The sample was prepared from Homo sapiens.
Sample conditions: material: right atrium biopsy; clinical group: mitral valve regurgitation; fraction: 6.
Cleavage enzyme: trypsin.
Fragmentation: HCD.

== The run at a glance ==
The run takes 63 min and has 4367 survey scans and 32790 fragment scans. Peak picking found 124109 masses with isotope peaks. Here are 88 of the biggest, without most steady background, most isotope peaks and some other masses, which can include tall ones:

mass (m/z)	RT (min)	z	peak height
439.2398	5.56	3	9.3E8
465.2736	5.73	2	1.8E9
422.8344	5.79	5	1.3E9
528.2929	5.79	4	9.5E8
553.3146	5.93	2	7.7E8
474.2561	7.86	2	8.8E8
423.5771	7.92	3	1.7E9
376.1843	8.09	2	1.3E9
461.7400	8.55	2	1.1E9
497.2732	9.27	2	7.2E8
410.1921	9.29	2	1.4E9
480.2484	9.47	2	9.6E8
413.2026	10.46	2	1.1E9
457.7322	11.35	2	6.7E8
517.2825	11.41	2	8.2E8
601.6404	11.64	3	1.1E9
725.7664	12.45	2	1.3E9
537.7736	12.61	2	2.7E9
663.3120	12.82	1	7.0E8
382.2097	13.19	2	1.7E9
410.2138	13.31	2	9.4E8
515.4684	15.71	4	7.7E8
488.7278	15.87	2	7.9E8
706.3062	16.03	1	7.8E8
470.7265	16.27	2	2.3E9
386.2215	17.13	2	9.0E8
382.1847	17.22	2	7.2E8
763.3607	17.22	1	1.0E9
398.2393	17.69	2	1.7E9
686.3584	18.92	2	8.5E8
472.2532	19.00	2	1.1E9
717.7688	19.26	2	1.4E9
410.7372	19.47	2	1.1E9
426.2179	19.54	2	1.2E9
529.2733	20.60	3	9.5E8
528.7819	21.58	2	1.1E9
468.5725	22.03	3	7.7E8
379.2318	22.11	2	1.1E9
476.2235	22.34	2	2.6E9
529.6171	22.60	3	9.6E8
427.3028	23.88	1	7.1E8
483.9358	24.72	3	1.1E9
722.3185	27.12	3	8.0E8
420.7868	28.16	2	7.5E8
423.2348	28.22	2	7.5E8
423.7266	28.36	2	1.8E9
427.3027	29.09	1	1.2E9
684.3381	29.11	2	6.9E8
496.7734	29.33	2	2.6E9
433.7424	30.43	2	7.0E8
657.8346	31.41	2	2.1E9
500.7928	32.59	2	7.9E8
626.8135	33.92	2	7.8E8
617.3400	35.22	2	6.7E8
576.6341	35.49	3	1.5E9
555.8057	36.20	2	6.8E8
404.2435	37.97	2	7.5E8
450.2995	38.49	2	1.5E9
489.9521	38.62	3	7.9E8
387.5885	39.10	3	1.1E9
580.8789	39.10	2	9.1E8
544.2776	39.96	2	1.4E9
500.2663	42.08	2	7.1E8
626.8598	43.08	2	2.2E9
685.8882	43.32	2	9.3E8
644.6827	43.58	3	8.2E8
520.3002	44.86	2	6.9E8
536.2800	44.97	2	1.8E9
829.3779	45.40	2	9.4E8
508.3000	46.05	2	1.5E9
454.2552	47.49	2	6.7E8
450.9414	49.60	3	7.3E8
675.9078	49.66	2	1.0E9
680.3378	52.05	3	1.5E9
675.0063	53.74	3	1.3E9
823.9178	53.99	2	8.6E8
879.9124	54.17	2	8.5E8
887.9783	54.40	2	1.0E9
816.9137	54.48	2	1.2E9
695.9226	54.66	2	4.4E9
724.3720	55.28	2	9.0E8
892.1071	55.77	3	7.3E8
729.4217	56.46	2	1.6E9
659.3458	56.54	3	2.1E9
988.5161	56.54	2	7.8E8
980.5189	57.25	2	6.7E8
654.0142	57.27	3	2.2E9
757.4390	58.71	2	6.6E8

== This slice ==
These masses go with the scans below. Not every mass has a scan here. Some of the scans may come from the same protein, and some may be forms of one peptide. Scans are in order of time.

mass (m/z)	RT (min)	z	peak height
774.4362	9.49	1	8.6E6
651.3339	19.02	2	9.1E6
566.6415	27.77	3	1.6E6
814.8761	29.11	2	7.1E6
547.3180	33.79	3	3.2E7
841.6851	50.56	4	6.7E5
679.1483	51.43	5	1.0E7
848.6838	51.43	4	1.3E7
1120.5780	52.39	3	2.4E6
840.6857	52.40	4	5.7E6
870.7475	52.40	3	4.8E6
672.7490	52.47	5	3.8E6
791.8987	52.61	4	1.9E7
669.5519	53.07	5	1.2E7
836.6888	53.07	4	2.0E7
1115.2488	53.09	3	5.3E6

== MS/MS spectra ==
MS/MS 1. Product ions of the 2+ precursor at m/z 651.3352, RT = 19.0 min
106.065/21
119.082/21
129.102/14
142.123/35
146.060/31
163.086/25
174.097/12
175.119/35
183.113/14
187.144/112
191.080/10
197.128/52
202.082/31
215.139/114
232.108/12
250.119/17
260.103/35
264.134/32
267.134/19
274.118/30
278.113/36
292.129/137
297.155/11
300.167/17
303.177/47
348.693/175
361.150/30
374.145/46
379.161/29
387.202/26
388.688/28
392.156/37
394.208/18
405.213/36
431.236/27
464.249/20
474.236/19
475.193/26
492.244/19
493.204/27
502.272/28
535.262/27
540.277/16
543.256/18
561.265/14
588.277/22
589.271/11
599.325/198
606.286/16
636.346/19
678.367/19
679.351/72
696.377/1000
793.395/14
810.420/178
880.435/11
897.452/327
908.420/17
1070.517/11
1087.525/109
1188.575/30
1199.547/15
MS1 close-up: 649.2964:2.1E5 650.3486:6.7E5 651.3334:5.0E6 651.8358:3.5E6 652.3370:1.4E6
Fragment annotation:
  175.119 y1 +R
  303.177 y3 +GA
  431.236 y4 +Q
  502.272 y5 +A
  599.325 y6 +P
  300.167 y6^2+
  696.377 y7 +P
  348.693 y7^2+
  810.420 y8 +N
  897.452 y9 +S
  1087.525 y10 +W(+3.99)
  1188.575 y11 +T
  215.139 b2 +IT
  405.213 b3 +W(+3.99)
  492.244 b4 +S
  606.286 b5 +N
  679.351 y7-NH3
  793.395 y8-NH3
  535.262 y10-H2O^2+
  197.128 b2-H2O
  387.202 b3-H2O
  474.236 b4-H2O
  588.277 b5-H2O
  187.144 a2
  464.249 a4
  202.082 internal-SN
  250.119 internal-W(+3.99)S-CO
  260.103 internal-W(+3.99)S-H2O
  264.134 internal-TW(+3.99)-CO
  274.118 internal-TW(+3.99)-H2O
  278.113 internal-W(+3.99)S
  292.129 internal-TW(+3.99)
  297.155 internal-PAQ
  361.150 internal-TW(+3.99)S-H2O
  374.145 internal-W(+3.99)SN-H2O
  379.161 internal-TW(+3.99)S
  392.156 internal-W(+3.99)SN
  394.208 internal-PPAQ
  493.204 internal-TW(+3.99)SN
Match: ITW(+3.99)SNPPAQGAR
Confidence: probable, 90%
Protein: Aspartate aminotransferase, cytoplasmic (GOT1, P17174)

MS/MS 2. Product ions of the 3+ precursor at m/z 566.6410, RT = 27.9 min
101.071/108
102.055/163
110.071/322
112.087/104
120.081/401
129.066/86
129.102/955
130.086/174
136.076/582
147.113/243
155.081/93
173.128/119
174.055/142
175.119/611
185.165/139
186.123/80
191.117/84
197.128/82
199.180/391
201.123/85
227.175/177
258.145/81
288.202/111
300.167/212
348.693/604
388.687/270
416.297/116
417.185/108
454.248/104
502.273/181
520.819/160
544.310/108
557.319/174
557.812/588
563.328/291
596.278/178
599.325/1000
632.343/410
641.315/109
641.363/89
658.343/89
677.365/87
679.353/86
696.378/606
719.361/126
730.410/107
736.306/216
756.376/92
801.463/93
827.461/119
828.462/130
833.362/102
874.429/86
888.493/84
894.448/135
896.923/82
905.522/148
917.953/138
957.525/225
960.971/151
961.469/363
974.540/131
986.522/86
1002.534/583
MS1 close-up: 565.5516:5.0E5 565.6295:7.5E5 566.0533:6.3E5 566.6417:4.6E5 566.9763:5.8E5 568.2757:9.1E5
Fragment annotation:
  175.119 y1 +R
  502.273 y5
  599.325 y6 +P
  300.167 y6^2+
  696.378 y7 +P
  348.693 y7^2+
  801.463 b6
  888.493 b7 +S
  1002.534 b8 +N
  679.353 y7-NH3
  185.165 a2
  974.540 a8
  101.071 Q immonium
  112.087 R-NH3 immonium
Match: IVRITW(+31.99)SNPPAQGAR
Confidence: unlikely, 35%
Protein: Aspartate aminotransferase, cytoplasmic (GOT1, P17174), if the peptide is right

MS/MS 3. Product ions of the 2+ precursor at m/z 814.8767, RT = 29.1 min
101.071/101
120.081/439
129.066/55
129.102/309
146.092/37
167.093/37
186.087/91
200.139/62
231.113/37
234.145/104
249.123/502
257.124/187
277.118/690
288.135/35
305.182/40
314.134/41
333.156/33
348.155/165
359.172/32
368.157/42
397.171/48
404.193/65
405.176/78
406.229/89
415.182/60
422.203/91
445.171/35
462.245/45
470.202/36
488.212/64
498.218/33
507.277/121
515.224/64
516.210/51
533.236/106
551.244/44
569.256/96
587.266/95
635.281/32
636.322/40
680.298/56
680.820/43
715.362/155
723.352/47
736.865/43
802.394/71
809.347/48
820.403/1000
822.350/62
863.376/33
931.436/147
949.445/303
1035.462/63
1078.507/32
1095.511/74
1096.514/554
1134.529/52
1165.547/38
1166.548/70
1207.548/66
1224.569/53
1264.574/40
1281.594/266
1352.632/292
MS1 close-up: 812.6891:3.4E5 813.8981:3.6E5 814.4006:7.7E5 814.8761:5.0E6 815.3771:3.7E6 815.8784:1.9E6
Fragment annotation:
  234.145 y2 +KS
  305.182 y3 +A
  406.229 y4 +T
  507.277 y5 +T
  636.322 y6 +E
  723.352 y7 +S
  820.403 y8 +P
  949.445 y9 +E
  1096.514 y10 +F
  1224.569 y11 +Q
  1281.594 y12 +G
  1352.632 y13 +A
  277.118 b2 +FE
  348.155 b3 +A
  405.176 b4 +G
  533.236 b5 +Q
  680.298 b6 +F
  809.347 b7 +E
  802.394 y8-H2O
  931.436 y9-H2O
  1078.507 y10-H2O
  1207.548 y11-NH3
  1264.574 y12-NH3
  515.224 b5-H2O
  516.210 b5-NH3
  249.123 a2
  129.066 internal-AG
  186.087 internal-GQ
  200.139 internal-AK
  257.124 internal-AGQ
  314.134 internal-EPS
  333.156 internal-GQF
  404.193 internal-AGQF
  415.182 internal-PSET
  587.266 internal-PSETTA
  101.071 Q immonium
  120.081 F immonium
Match: FEAGQFEPSETTAKS
Confidence: confident, 99%
Protein: Cytochrome c oxidase assembly factor 6 homolog (COA6, Q5JTJ3)

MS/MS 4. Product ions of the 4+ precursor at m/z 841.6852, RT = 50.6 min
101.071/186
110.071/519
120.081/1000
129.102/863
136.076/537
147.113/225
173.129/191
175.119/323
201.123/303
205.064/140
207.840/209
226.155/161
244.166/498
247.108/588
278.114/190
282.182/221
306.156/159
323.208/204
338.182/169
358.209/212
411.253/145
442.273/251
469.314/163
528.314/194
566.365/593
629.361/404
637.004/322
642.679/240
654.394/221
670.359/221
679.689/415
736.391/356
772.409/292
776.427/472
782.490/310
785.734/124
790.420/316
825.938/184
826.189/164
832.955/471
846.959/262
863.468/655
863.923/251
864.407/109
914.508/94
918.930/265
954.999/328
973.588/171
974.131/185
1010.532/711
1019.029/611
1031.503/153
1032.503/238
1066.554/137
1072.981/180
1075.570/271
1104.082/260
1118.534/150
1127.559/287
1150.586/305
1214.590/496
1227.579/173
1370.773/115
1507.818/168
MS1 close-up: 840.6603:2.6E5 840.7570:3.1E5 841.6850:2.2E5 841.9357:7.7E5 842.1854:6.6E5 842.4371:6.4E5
Fragment annotation:
  147.113 y1 +K
  244.166 y2 +P
  358.209 y3 +N
  528.314 y5 +GL
  629.361 y6 +T
  776.427 y7 +F
  863.468 y8 +S
  1010.532 y9 +F
  1214.590 y11 +GM(+15.99)
  654.394 b6
  782.490 b7 +K
  442.273 b8^2+ +T
  790.420 b14^2+
  846.959 b15^2+ +I
  954.999 b17^2+ +TD
  637.004 b17^3+
  1019.029 b18^2+ +Q
  679.689 b18^3+
  1075.570 b19^2+ +I
  1104.082 b20^2+ +G
  736.391 b20^3+
  129.102 y1-H2O
  226.155 y2-H2O
  1150.586 y11-CH4SO
  205.064 internal-GM(+15.99)
  101.071 Q immonium
  110.071 H immonium
  120.081 F immonium
Match: ARLEALKTPGTW(+3.99)NHITDQIGM(+15.99)FSFTGLNPK
Confidence: likely, 80%
Protein: Aspartate aminotransferase, cytoplasmic (GOT1, P17174), if the peptide is right

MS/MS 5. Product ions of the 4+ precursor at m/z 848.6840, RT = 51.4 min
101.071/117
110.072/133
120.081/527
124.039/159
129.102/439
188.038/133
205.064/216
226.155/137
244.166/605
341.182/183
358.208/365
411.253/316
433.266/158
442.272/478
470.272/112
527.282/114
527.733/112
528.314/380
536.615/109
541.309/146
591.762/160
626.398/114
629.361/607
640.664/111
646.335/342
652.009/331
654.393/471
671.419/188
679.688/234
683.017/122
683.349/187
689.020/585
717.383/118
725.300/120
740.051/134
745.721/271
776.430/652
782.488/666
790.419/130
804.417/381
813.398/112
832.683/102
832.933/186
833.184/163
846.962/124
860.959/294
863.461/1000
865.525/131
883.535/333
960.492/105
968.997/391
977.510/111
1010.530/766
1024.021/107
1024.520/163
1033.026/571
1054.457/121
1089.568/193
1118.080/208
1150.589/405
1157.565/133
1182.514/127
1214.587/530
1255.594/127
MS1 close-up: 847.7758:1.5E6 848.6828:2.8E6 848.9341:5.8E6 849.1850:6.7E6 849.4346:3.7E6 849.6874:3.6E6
Fragment annotation:
  244.166 y2 +PK
  358.208 y3 +N
  528.314 y5 +GL
  629.361 y6 +T
  776.430 y7 +F
  863.461 y8 +S
  1010.530 y9 +F
  1157.565 y10 +M(+15.99)
  1214.587 y11 +G
  470.272 b4
  541.309 b5 +A
  654.393 b6 +L
  782.488 b7 +K
  883.535 b8 +T
  442.272 b8^2+
  804.417 b14^2+
  536.615 b14^3+
  860.959 b15^2+ +I
  968.997 b17^2+ +TD
  646.335 b17^3+
  1033.026 b18^2+ +Q
  689.020 b18^3+
  1089.568 b19^2+ +I
  1118.080 b20^2+ +G
  745.721 b20^3+
  129.102 y1-H2O
  226.155 y2-H2O
  341.182 y3-NH3
  1150.589 y11-CH4SO
  865.525 b8-H2O
  433.266 b8-H2O^2+
  960.492 b17-NH3^2+
  1024.021 b18-H2O^2+
  1024.520 b18-NH3^2+
  626.398 a6
  832.683 precursor-CH4SO^4+
  205.064 internal-GM(+15.99)
  725.300 internal-PGTW(+31.99)NH
  101.071 Q immonium
  110.072 H immonium
  120.081 F immonium
  832.933 precursor-CH4SO^4+ isotope
  833.184 precursor-CH4SO^4+ 2nd isotope
Match: ARLEALKTPGTW(+31.99)NHITDQIGM(+15.99)FSFTGLNPK
Confidence: likely, 80%
Protein: Aspartate aminotransferase, cytoplasmic (GOT1, P17174), if the peptide is right

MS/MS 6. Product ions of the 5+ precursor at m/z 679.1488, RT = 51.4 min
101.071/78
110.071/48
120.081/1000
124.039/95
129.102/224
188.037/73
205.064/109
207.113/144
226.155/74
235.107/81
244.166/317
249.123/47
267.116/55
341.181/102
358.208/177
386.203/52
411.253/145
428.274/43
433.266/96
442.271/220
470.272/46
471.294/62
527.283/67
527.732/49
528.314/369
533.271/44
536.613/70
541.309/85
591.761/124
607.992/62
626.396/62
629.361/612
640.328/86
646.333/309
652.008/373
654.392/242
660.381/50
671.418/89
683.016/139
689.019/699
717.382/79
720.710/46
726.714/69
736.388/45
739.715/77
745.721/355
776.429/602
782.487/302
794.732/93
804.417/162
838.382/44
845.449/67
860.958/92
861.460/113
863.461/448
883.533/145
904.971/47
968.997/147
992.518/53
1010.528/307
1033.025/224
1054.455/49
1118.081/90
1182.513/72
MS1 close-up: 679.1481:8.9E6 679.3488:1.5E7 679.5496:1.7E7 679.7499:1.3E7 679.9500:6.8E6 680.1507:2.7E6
Fragment annotation:
  244.166 y2 +PK
  358.208 y3 +N
  471.294 y4 +L
  528.314 y5 +G
  629.361 y6 +T
  776.429 y7 +F
  863.461 y8 +S
  1010.528 y9 +F
  470.272 b4
  541.309 b5 +A
  654.392 b6 +L
  782.487 b7 +K
  883.533 b8 +T
  442.271 b8^2+
  804.417 b14^2+
  536.613 b14^3+
  860.958 b15^2+ +I
  607.992 b16^3+ +T
  968.997 b17^2+ +D
  646.333 b17^3+
  1033.025 b18^2+ +Q
  689.019 b18^3+
  726.714 b19^3+ +I
  1118.081 b20^2+ +G
  745.721 b20^3+
  794.732 b21^3+ +M(+15.99)
  129.102 y1-H2O
  226.155 y2-H2O
  341.181 y3-NH3
  845.449 y8-H2O
  992.518 y9-H2O
  433.266 b8-H2O^2+
  626.396 a6
  205.064 internal-GM(+15.99)
  207.113 internal-FS-CO
  235.107 internal-FS
  249.123 internal-FT
  386.203 internal-TGLN
  101.071 Q immonium
  110.071 H immonium
  120.081 F immonium
  861.460 b15^2+ isotope
Match: ARLEALKTPGTW(+31.99)NHITDQIGM(+15.99)FSFTGLNPK
Confidence: likely, 80%
Protein: Aspartate aminotransferase, cytoplasmic (GOT1, P17174), if the peptide is right

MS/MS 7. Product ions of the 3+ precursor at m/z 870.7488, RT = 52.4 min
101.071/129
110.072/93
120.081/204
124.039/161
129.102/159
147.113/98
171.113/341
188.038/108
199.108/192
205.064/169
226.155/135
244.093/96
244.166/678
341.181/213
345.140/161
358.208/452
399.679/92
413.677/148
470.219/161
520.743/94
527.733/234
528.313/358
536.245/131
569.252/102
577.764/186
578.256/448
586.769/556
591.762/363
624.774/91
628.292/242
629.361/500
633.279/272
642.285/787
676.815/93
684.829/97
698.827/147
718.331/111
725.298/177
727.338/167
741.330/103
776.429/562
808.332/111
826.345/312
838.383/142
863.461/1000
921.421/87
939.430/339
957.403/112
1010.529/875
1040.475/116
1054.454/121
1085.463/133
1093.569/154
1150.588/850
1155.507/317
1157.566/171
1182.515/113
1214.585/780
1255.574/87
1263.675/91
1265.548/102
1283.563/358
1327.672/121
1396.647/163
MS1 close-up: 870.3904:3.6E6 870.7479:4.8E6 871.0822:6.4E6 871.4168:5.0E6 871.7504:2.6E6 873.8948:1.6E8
Fragment annotation:
  147.113 y1 +K
  244.166 y2 +P
  358.208 y3 +N
  528.313 y5 +GL
  629.361 y6 +T
  776.429 y7 +F
  863.461 y8 +S
  1010.529 y9 +F
  1157.566 y10 +M(+15.99)
  1214.585 y11 +G
  1327.672 y12 +I
  199.108 b2 +TP
  826.345 b7
  413.677 b7^2+
  939.430 b8 +I
  470.219 b8^2+
  1040.475 b9 +T
  520.743 b9^2+
  1155.507 b10 +D
  578.256 b10^2+
  1283.563 b11 +Q
  642.285 b11^2+
  1396.647 b12 +I
  698.827 b12^2+
  727.338 b13^2+ +G
  129.102 y1-H2O
  226.155 y2-H2O
  341.181 y3-NH3
  1093.569 y10-CH4SO
  1150.588 y11-CH4SO
  1263.675 y12-CH4SO
  808.332 b7-H2O
  921.421 b8-H2O
  569.252 b10-H2O^2+
  1265.548 b11-H2O
  633.279 b11-H2O^2+
  718.331 b13-H2O^2+
  171.113 a2
  1255.574 a11
  205.064 internal-GM(+15.99)
  244.093 internal-DQ
  345.140 internal-TDQ
  725.298 internal-PGTW(+31.99)NH
  101.071 Q immonium
  110.072 H immonium
  120.081 F immonium
Match: TPGTW(+31.99)NHITDQIGM(+15.99)FSFTGLNPK
Confidence: probable, 85%
Protein: Aspartate aminotransferase, cytoplasmic (GOT1, P17174)

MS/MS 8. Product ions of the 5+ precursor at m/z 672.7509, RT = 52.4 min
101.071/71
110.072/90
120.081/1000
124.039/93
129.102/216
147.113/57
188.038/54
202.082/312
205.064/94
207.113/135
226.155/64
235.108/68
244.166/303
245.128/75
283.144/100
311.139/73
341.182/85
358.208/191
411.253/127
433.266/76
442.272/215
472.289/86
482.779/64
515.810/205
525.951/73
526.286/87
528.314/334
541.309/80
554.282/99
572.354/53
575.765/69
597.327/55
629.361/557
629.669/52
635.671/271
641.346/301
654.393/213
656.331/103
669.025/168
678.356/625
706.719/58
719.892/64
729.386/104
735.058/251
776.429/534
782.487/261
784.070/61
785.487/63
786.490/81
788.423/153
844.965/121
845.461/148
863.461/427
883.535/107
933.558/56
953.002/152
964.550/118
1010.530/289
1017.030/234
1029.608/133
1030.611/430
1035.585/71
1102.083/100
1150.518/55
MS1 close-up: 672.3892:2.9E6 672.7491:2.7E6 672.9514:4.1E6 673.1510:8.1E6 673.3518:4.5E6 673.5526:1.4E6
Compared with scan 7, this peptide measures about 749.49 Da heavier. Shared peaks include scan 7's y1, y2, y3, y5, y6, y7, y8 and y9. Shifted by that mass, divided by the ion's charge: that scan's b7^2+ to 788.423 (b14^2+ here), b8^2+ to 844.965 (b15^2+ here), b10^2+ to 953.002 (b17^2+ here), b11^2+ to 1017.030 (b18^2+ here), b13^2+ to 1102.083 (b20^2+ here).
Fragment annotation:
  147.113 y1 +K
  244.166 y2 +P
  358.208 y3 +N
  528.314 y5 +GL
  629.361 y6 +T
  776.429 y7 +F
  863.461 y8 +S
  1010.530 y9 +F
  541.309 b5
  654.393 b6 +L
  782.487 b7 +K
  883.535 b8 +T
  442.272 b8^2+
  719.892 b13^2+
  788.423 b14^2+ +H
  525.951 b14^3+
  844.965 b15^2+ +I
  597.327 b16^3+ +T
  953.002 b17^2+ +D
  635.671 b17^3+
  1017.030 b18^2+ +Q
  678.356 b18^3+
  1102.083 b20^2+ +IG
  735.058 b20^3+
  784.070 b21^3+ +M(+15.99)
  129.102 y1-H2O
  226.155 y2-H2O
  341.182 y3-NH3
  433.266 b8-H2O^2+
  205.064 internal-GM(+15.99)
  207.113 internal-FS-CO
  235.108 internal-FS
  101.071 Q immonium
  110.072 H immonium
  120.081 F immonium
  526.286 b14^3+ isotope
  845.461 b15^2+ isotope
Match: ARLEALKTPGTWNHITDQIGM(+15.99)FSFTGLNPK
Confidence: confident, 99%
Protein: Aspartate aminotransferase, cytoplasmic (GOT1, P17174)

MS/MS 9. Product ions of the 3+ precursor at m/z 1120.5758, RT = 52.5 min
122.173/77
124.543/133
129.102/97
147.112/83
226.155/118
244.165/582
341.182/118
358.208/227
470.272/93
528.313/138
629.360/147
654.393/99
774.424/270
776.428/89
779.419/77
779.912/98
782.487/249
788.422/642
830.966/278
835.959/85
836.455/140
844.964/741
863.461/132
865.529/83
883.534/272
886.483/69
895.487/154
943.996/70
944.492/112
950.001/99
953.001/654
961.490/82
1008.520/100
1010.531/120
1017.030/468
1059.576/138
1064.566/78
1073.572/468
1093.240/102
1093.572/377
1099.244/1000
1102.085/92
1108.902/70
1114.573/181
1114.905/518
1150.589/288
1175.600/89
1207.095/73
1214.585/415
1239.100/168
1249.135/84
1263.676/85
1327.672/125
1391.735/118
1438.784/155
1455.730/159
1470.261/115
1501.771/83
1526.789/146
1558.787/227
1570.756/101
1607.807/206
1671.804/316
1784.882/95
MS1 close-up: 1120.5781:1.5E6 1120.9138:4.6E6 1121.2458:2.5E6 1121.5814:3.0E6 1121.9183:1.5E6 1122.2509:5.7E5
Same neutral mass as scan 8, in a different charge state and at about the same time. Recurring here: scan 8's y1, y2, y3, y5, y6, y7, y8 and y9.
Fragment annotation:
  147.112 y1 +K
  244.165 y2 +P
  358.208 y3 +N
  528.313 y5 +GL
  629.360 y6 +T
  776.428 y7 +F
  863.461 y8 +S
  1010.531 y9 +F
  1214.585 y11 +GM(+15.99)
  1327.672 y12 +I
  1455.730 y13 +Q
  1570.756 y14 +D
  1671.804 y15 +T
  1784.882 y16 +I
  1239.100 y22^2+
  470.272 b4
  654.393 b6 +AL
  782.487 b7 +K
  883.534 b8 +T
  1438.784 b13
  788.422 b14^2+ +H
  844.964 b15^2+ +I
  895.487 b16^2+ +T
  953.001 b17^2+ +D
  1017.030 b18^2+ +Q
  1073.572 b19^2+ +I
  1102.085 b20^2+ +G
  1175.600 b21^2+ +M(+15.99)
  1249.135 b22^2+ +F
  1501.771 b27^2+
  1558.787 b28^2+ +N
  129.102 y1-H2O
  226.155 y2-H2O
  341.182 y3-NH3
  1150.589 y11-CH4SO
  1263.676 y12-CH4SO
  1391.735 y13-CH4SO
  1607.807 y15-CH4SO
  1207.095 y22-CH4SO^2+
  865.529 b8-H2O
  779.419 b14-H2O^2+
  779.912 b14-NH3^2+
  835.959 b15-H2O^2+
  836.455 b15-NH3^2+
  886.483 b16-H2O^2+
  943.996 b17-H2O^2+
  944.492 b17-NH3^2+
  1008.520 b18-NH3^2+
  1064.566 b19-H2O^2+
  1093.572 b20-NH3^2+
  1099.244 precursor-CH4SO^3+
  1114.573 precursor-H2O^3+
  1114.905 precursor-NH3^3+
Match: ARLEALKTPGTWNHITDQIGM(+15.99)FSFTGLNPK
Confidence: confident, 99%
Protein: Aspartate aminotransferase, cytoplasmic (GOT1, P17174)

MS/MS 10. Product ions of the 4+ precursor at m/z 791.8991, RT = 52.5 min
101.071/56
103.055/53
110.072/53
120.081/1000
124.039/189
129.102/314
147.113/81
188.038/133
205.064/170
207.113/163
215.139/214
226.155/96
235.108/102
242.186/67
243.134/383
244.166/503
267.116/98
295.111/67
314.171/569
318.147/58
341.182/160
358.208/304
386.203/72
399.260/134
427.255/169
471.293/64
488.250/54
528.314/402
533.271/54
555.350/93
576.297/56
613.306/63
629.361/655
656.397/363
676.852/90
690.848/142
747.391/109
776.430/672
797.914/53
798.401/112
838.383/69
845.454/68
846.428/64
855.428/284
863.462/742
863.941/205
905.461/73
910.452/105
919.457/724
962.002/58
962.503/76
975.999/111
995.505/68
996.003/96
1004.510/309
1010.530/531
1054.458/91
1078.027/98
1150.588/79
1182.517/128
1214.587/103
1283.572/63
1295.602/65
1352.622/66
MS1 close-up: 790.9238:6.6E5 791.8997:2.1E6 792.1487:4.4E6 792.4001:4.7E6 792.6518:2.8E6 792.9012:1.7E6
Against scan 7, the neutral mass is about 554.34 Da heavier. Recurring here: scan 7's y2, y3, y5, y6, y7, y8, y9 and y11. Shifted by that mass, divided by the ion's charge: that scan's b7^2+ to 690.848 (b12^2+ here), b8^2+ to 747.391 (b13^2+ here), b9^2+ to 797.914 (b14^2+ here), b10^2+ to 855.428 (b15^2+ here), b11^2+ to 919.457 (b16^2+ here).
Fragment annotation:
  147.113 y1 +K
  244.166 y2 +P
  358.208 y3 +N
  471.293 y4 +L
  528.314 y5 +G
  629.361 y6 +T
  776.430 y7 +F
  863.462 y8 +S
  1010.530 y9 +F
  1214.587 y11 +GM(+15.99)
  243.134 b2 +LE
  314.171 b3 +A
  427.255 b4 +L
  555.350 b5 +K
  656.397 b6 +T
  690.848 b12^2+
  747.391 b13^2+ +I
  797.914 b14^2+ +T
  855.428 b15^2+ +D
  919.457 b16^2+ +Q
  613.306 b16^3+
  975.999 b17^2+ +I
  1004.510 b18^2+ +G
  1078.027 b19^2+ +M(+15.99)
  129.102 y1-H2O
  226.155 y2-H2O
  341.182 y3-NH3
  845.454 y8-H2O
  846.428 y8-NH3
  1150.588 y11-CH4SO
  910.452 b16-H2O^2+
  995.505 b18-H2O^2+
  996.003 b18-NH3^2+
  215.139 a2
  399.260 a4
  205.064 internal-GM(+15.99)
  207.113 internal-FS-CO
  235.108 internal-FS
  242.186 internal-LK
  267.116 internal-M(+15.99)F-CO
  295.111 internal-M(+15.99)F
  318.147 internal-IGM(+15.99)
  386.203 internal-TGLN
  101.071 Q immonium
  110.072 H immonium
  120.081 F immonium
Match: LEALKTPGTW(+31.99)NHITDQIGM(+15.99)FSFTGLNPK
Confidence: likely, 80%
Protein: Aspartate aminotransferase, cytoplasmic (GOT1, P17174), if the peptide is right

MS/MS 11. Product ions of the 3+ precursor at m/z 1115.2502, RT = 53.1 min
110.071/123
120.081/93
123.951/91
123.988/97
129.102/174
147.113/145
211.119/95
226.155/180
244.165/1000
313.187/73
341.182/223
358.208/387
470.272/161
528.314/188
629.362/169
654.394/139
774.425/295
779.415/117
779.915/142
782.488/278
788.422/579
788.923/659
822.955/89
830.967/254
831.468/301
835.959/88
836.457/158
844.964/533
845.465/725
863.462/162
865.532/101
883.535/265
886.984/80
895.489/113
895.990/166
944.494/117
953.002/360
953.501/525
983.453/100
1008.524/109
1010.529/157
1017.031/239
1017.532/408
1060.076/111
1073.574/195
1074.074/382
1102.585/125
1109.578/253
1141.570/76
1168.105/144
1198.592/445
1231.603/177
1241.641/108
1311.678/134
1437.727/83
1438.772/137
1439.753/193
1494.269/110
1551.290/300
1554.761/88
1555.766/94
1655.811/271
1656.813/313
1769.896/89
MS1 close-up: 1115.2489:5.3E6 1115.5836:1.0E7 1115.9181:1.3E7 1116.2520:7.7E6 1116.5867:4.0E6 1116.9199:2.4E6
Against scan 9, this peptide measures about 15.98 Da lighter. Shared peaks include scan 9's b19^2+, y1, y2, y3, y5, y6, y8 and y9. Moved by the same mass: that scan's y11 to 1198.592, y12 to 1311.678, y14 to 1554.761, y15 to 1655.811.
Fragment annotation:
  147.113 y1 +K
  244.165 y2 +P
  358.208 y3 +N
  528.314 y5 +GL
  629.362 y6 +T
  863.462 y8 +SF
  1010.529 y9 +F
  1141.570 y10 +M
  1198.592 y11 +G
  1311.678 y12 +I
  1554.761 y14 +DQ
  1655.811 y15 +T
  1437.727 y26^2+
  470.272 b4
  654.394 b6 +AL
  782.488 b7 +K
  883.535 b8 +T
  1438.772 b13
  788.422 b14^2+ +H
  844.964 b15^2+ +I
  895.489 b16^2+ +T
  953.002 b17^2+ +D
  1017.031 b18^2+ +Q
  1073.574 b19^2+ +I
  129.102 y1-H2O
  226.155 y2-H2O
  341.182 y3-NH3
  211.119 b2-NH3
  865.532 b8-H2O
  779.415 b14-H2O^2+
  779.915 b14-NH3^2+
  835.959 b15-H2O^2+
  836.457 b15-NH3^2+
  944.494 b17-NH3^2+
  1008.524 b18-NH3^2+
  1109.578 precursor-NH3^3+
  110.071 H immonium
  120.081 F immonium
  788.923 b14^2+ isotope
  845.465 b15^2+ isotope
  895.990 b16^2+ isotope
  953.501 b17^2+ isotope
  1017.532 b18^2+ isotope
  1074.074 b19^2+ isotope
  1555.766 y14 isotope
  1656.813 y15 isotope
Match: ARLEALKTPGTWNHITDQIGMFSFTGLNPK
Confidence: confident, 99%
Protein: Aspartate aminotransferase, cytoplasmic (GOT1, P17174)

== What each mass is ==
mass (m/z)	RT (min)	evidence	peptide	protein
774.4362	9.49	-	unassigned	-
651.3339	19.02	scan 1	ITW(+3.99)SNPPAQGAR	GOT1
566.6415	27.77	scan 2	IVRITW(+31.99)SNPPAQGAR (only a guess)	GOT1, if the peptide is right
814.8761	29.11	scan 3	FEAGQFEPSETTAKS	COA6
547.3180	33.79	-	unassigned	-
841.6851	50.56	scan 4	ARLEALKTPGTW(+3.99)NHITDQIGM(+15.99)FSFTGLNPK (uncertain)	GOT1, if the peptide is right
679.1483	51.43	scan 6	ARLEALKTPGTW(+31.99)NHITDQIGM(+15.99)FSFTGLNPK (uncertain)	GOT1, if the peptide is right
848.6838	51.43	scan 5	ARLEALKTPGTW(+31.99)NHITDQIGM(+15.99)FSFTGLNPK (uncertain)	GOT1, if the peptide is right
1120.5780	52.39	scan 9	ARLEALKTPGTWNHITDQIGM(+15.99)FSFTGLNPK	GOT1
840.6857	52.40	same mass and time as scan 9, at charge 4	ARLEALKTPGTWNHITDQIGM(+15.99)FSFTGLNPK	GOT1
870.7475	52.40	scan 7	TPGTW(+31.99)NHITDQIGM(+15.99)FSFTGLNPK	GOT1
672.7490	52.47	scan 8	ARLEALKTPGTWNHITDQIGM(+15.99)FSFTGLNPK	GOT1
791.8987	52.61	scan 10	LEALKTPGTW(+31.99)NHITDQIGM(+15.99)FSFTGLNPK (uncertain)	GOT1, if the peptide is right
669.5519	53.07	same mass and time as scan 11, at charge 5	ARLEALKTPGTWNHITDQIGMFSFTGLNPK	GOT1
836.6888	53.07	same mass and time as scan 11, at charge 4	ARLEALKTPGTWNHITDQIGMFSFTGLNPK	GOT1
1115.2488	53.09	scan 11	ARLEALKTPGTWNHITDQIGMFSFTGLNPK	GOT1

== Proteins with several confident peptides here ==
- Scans 1, 7, 8, 9 and 11: 3 peptides of Aspartate aminotransferase, cytoplasmic (GOT1, P17174). These scans cover residues 294-305 and 340-369 of its 413 residues. Scans 2, 4, 5, 6 and 10 may belong here too.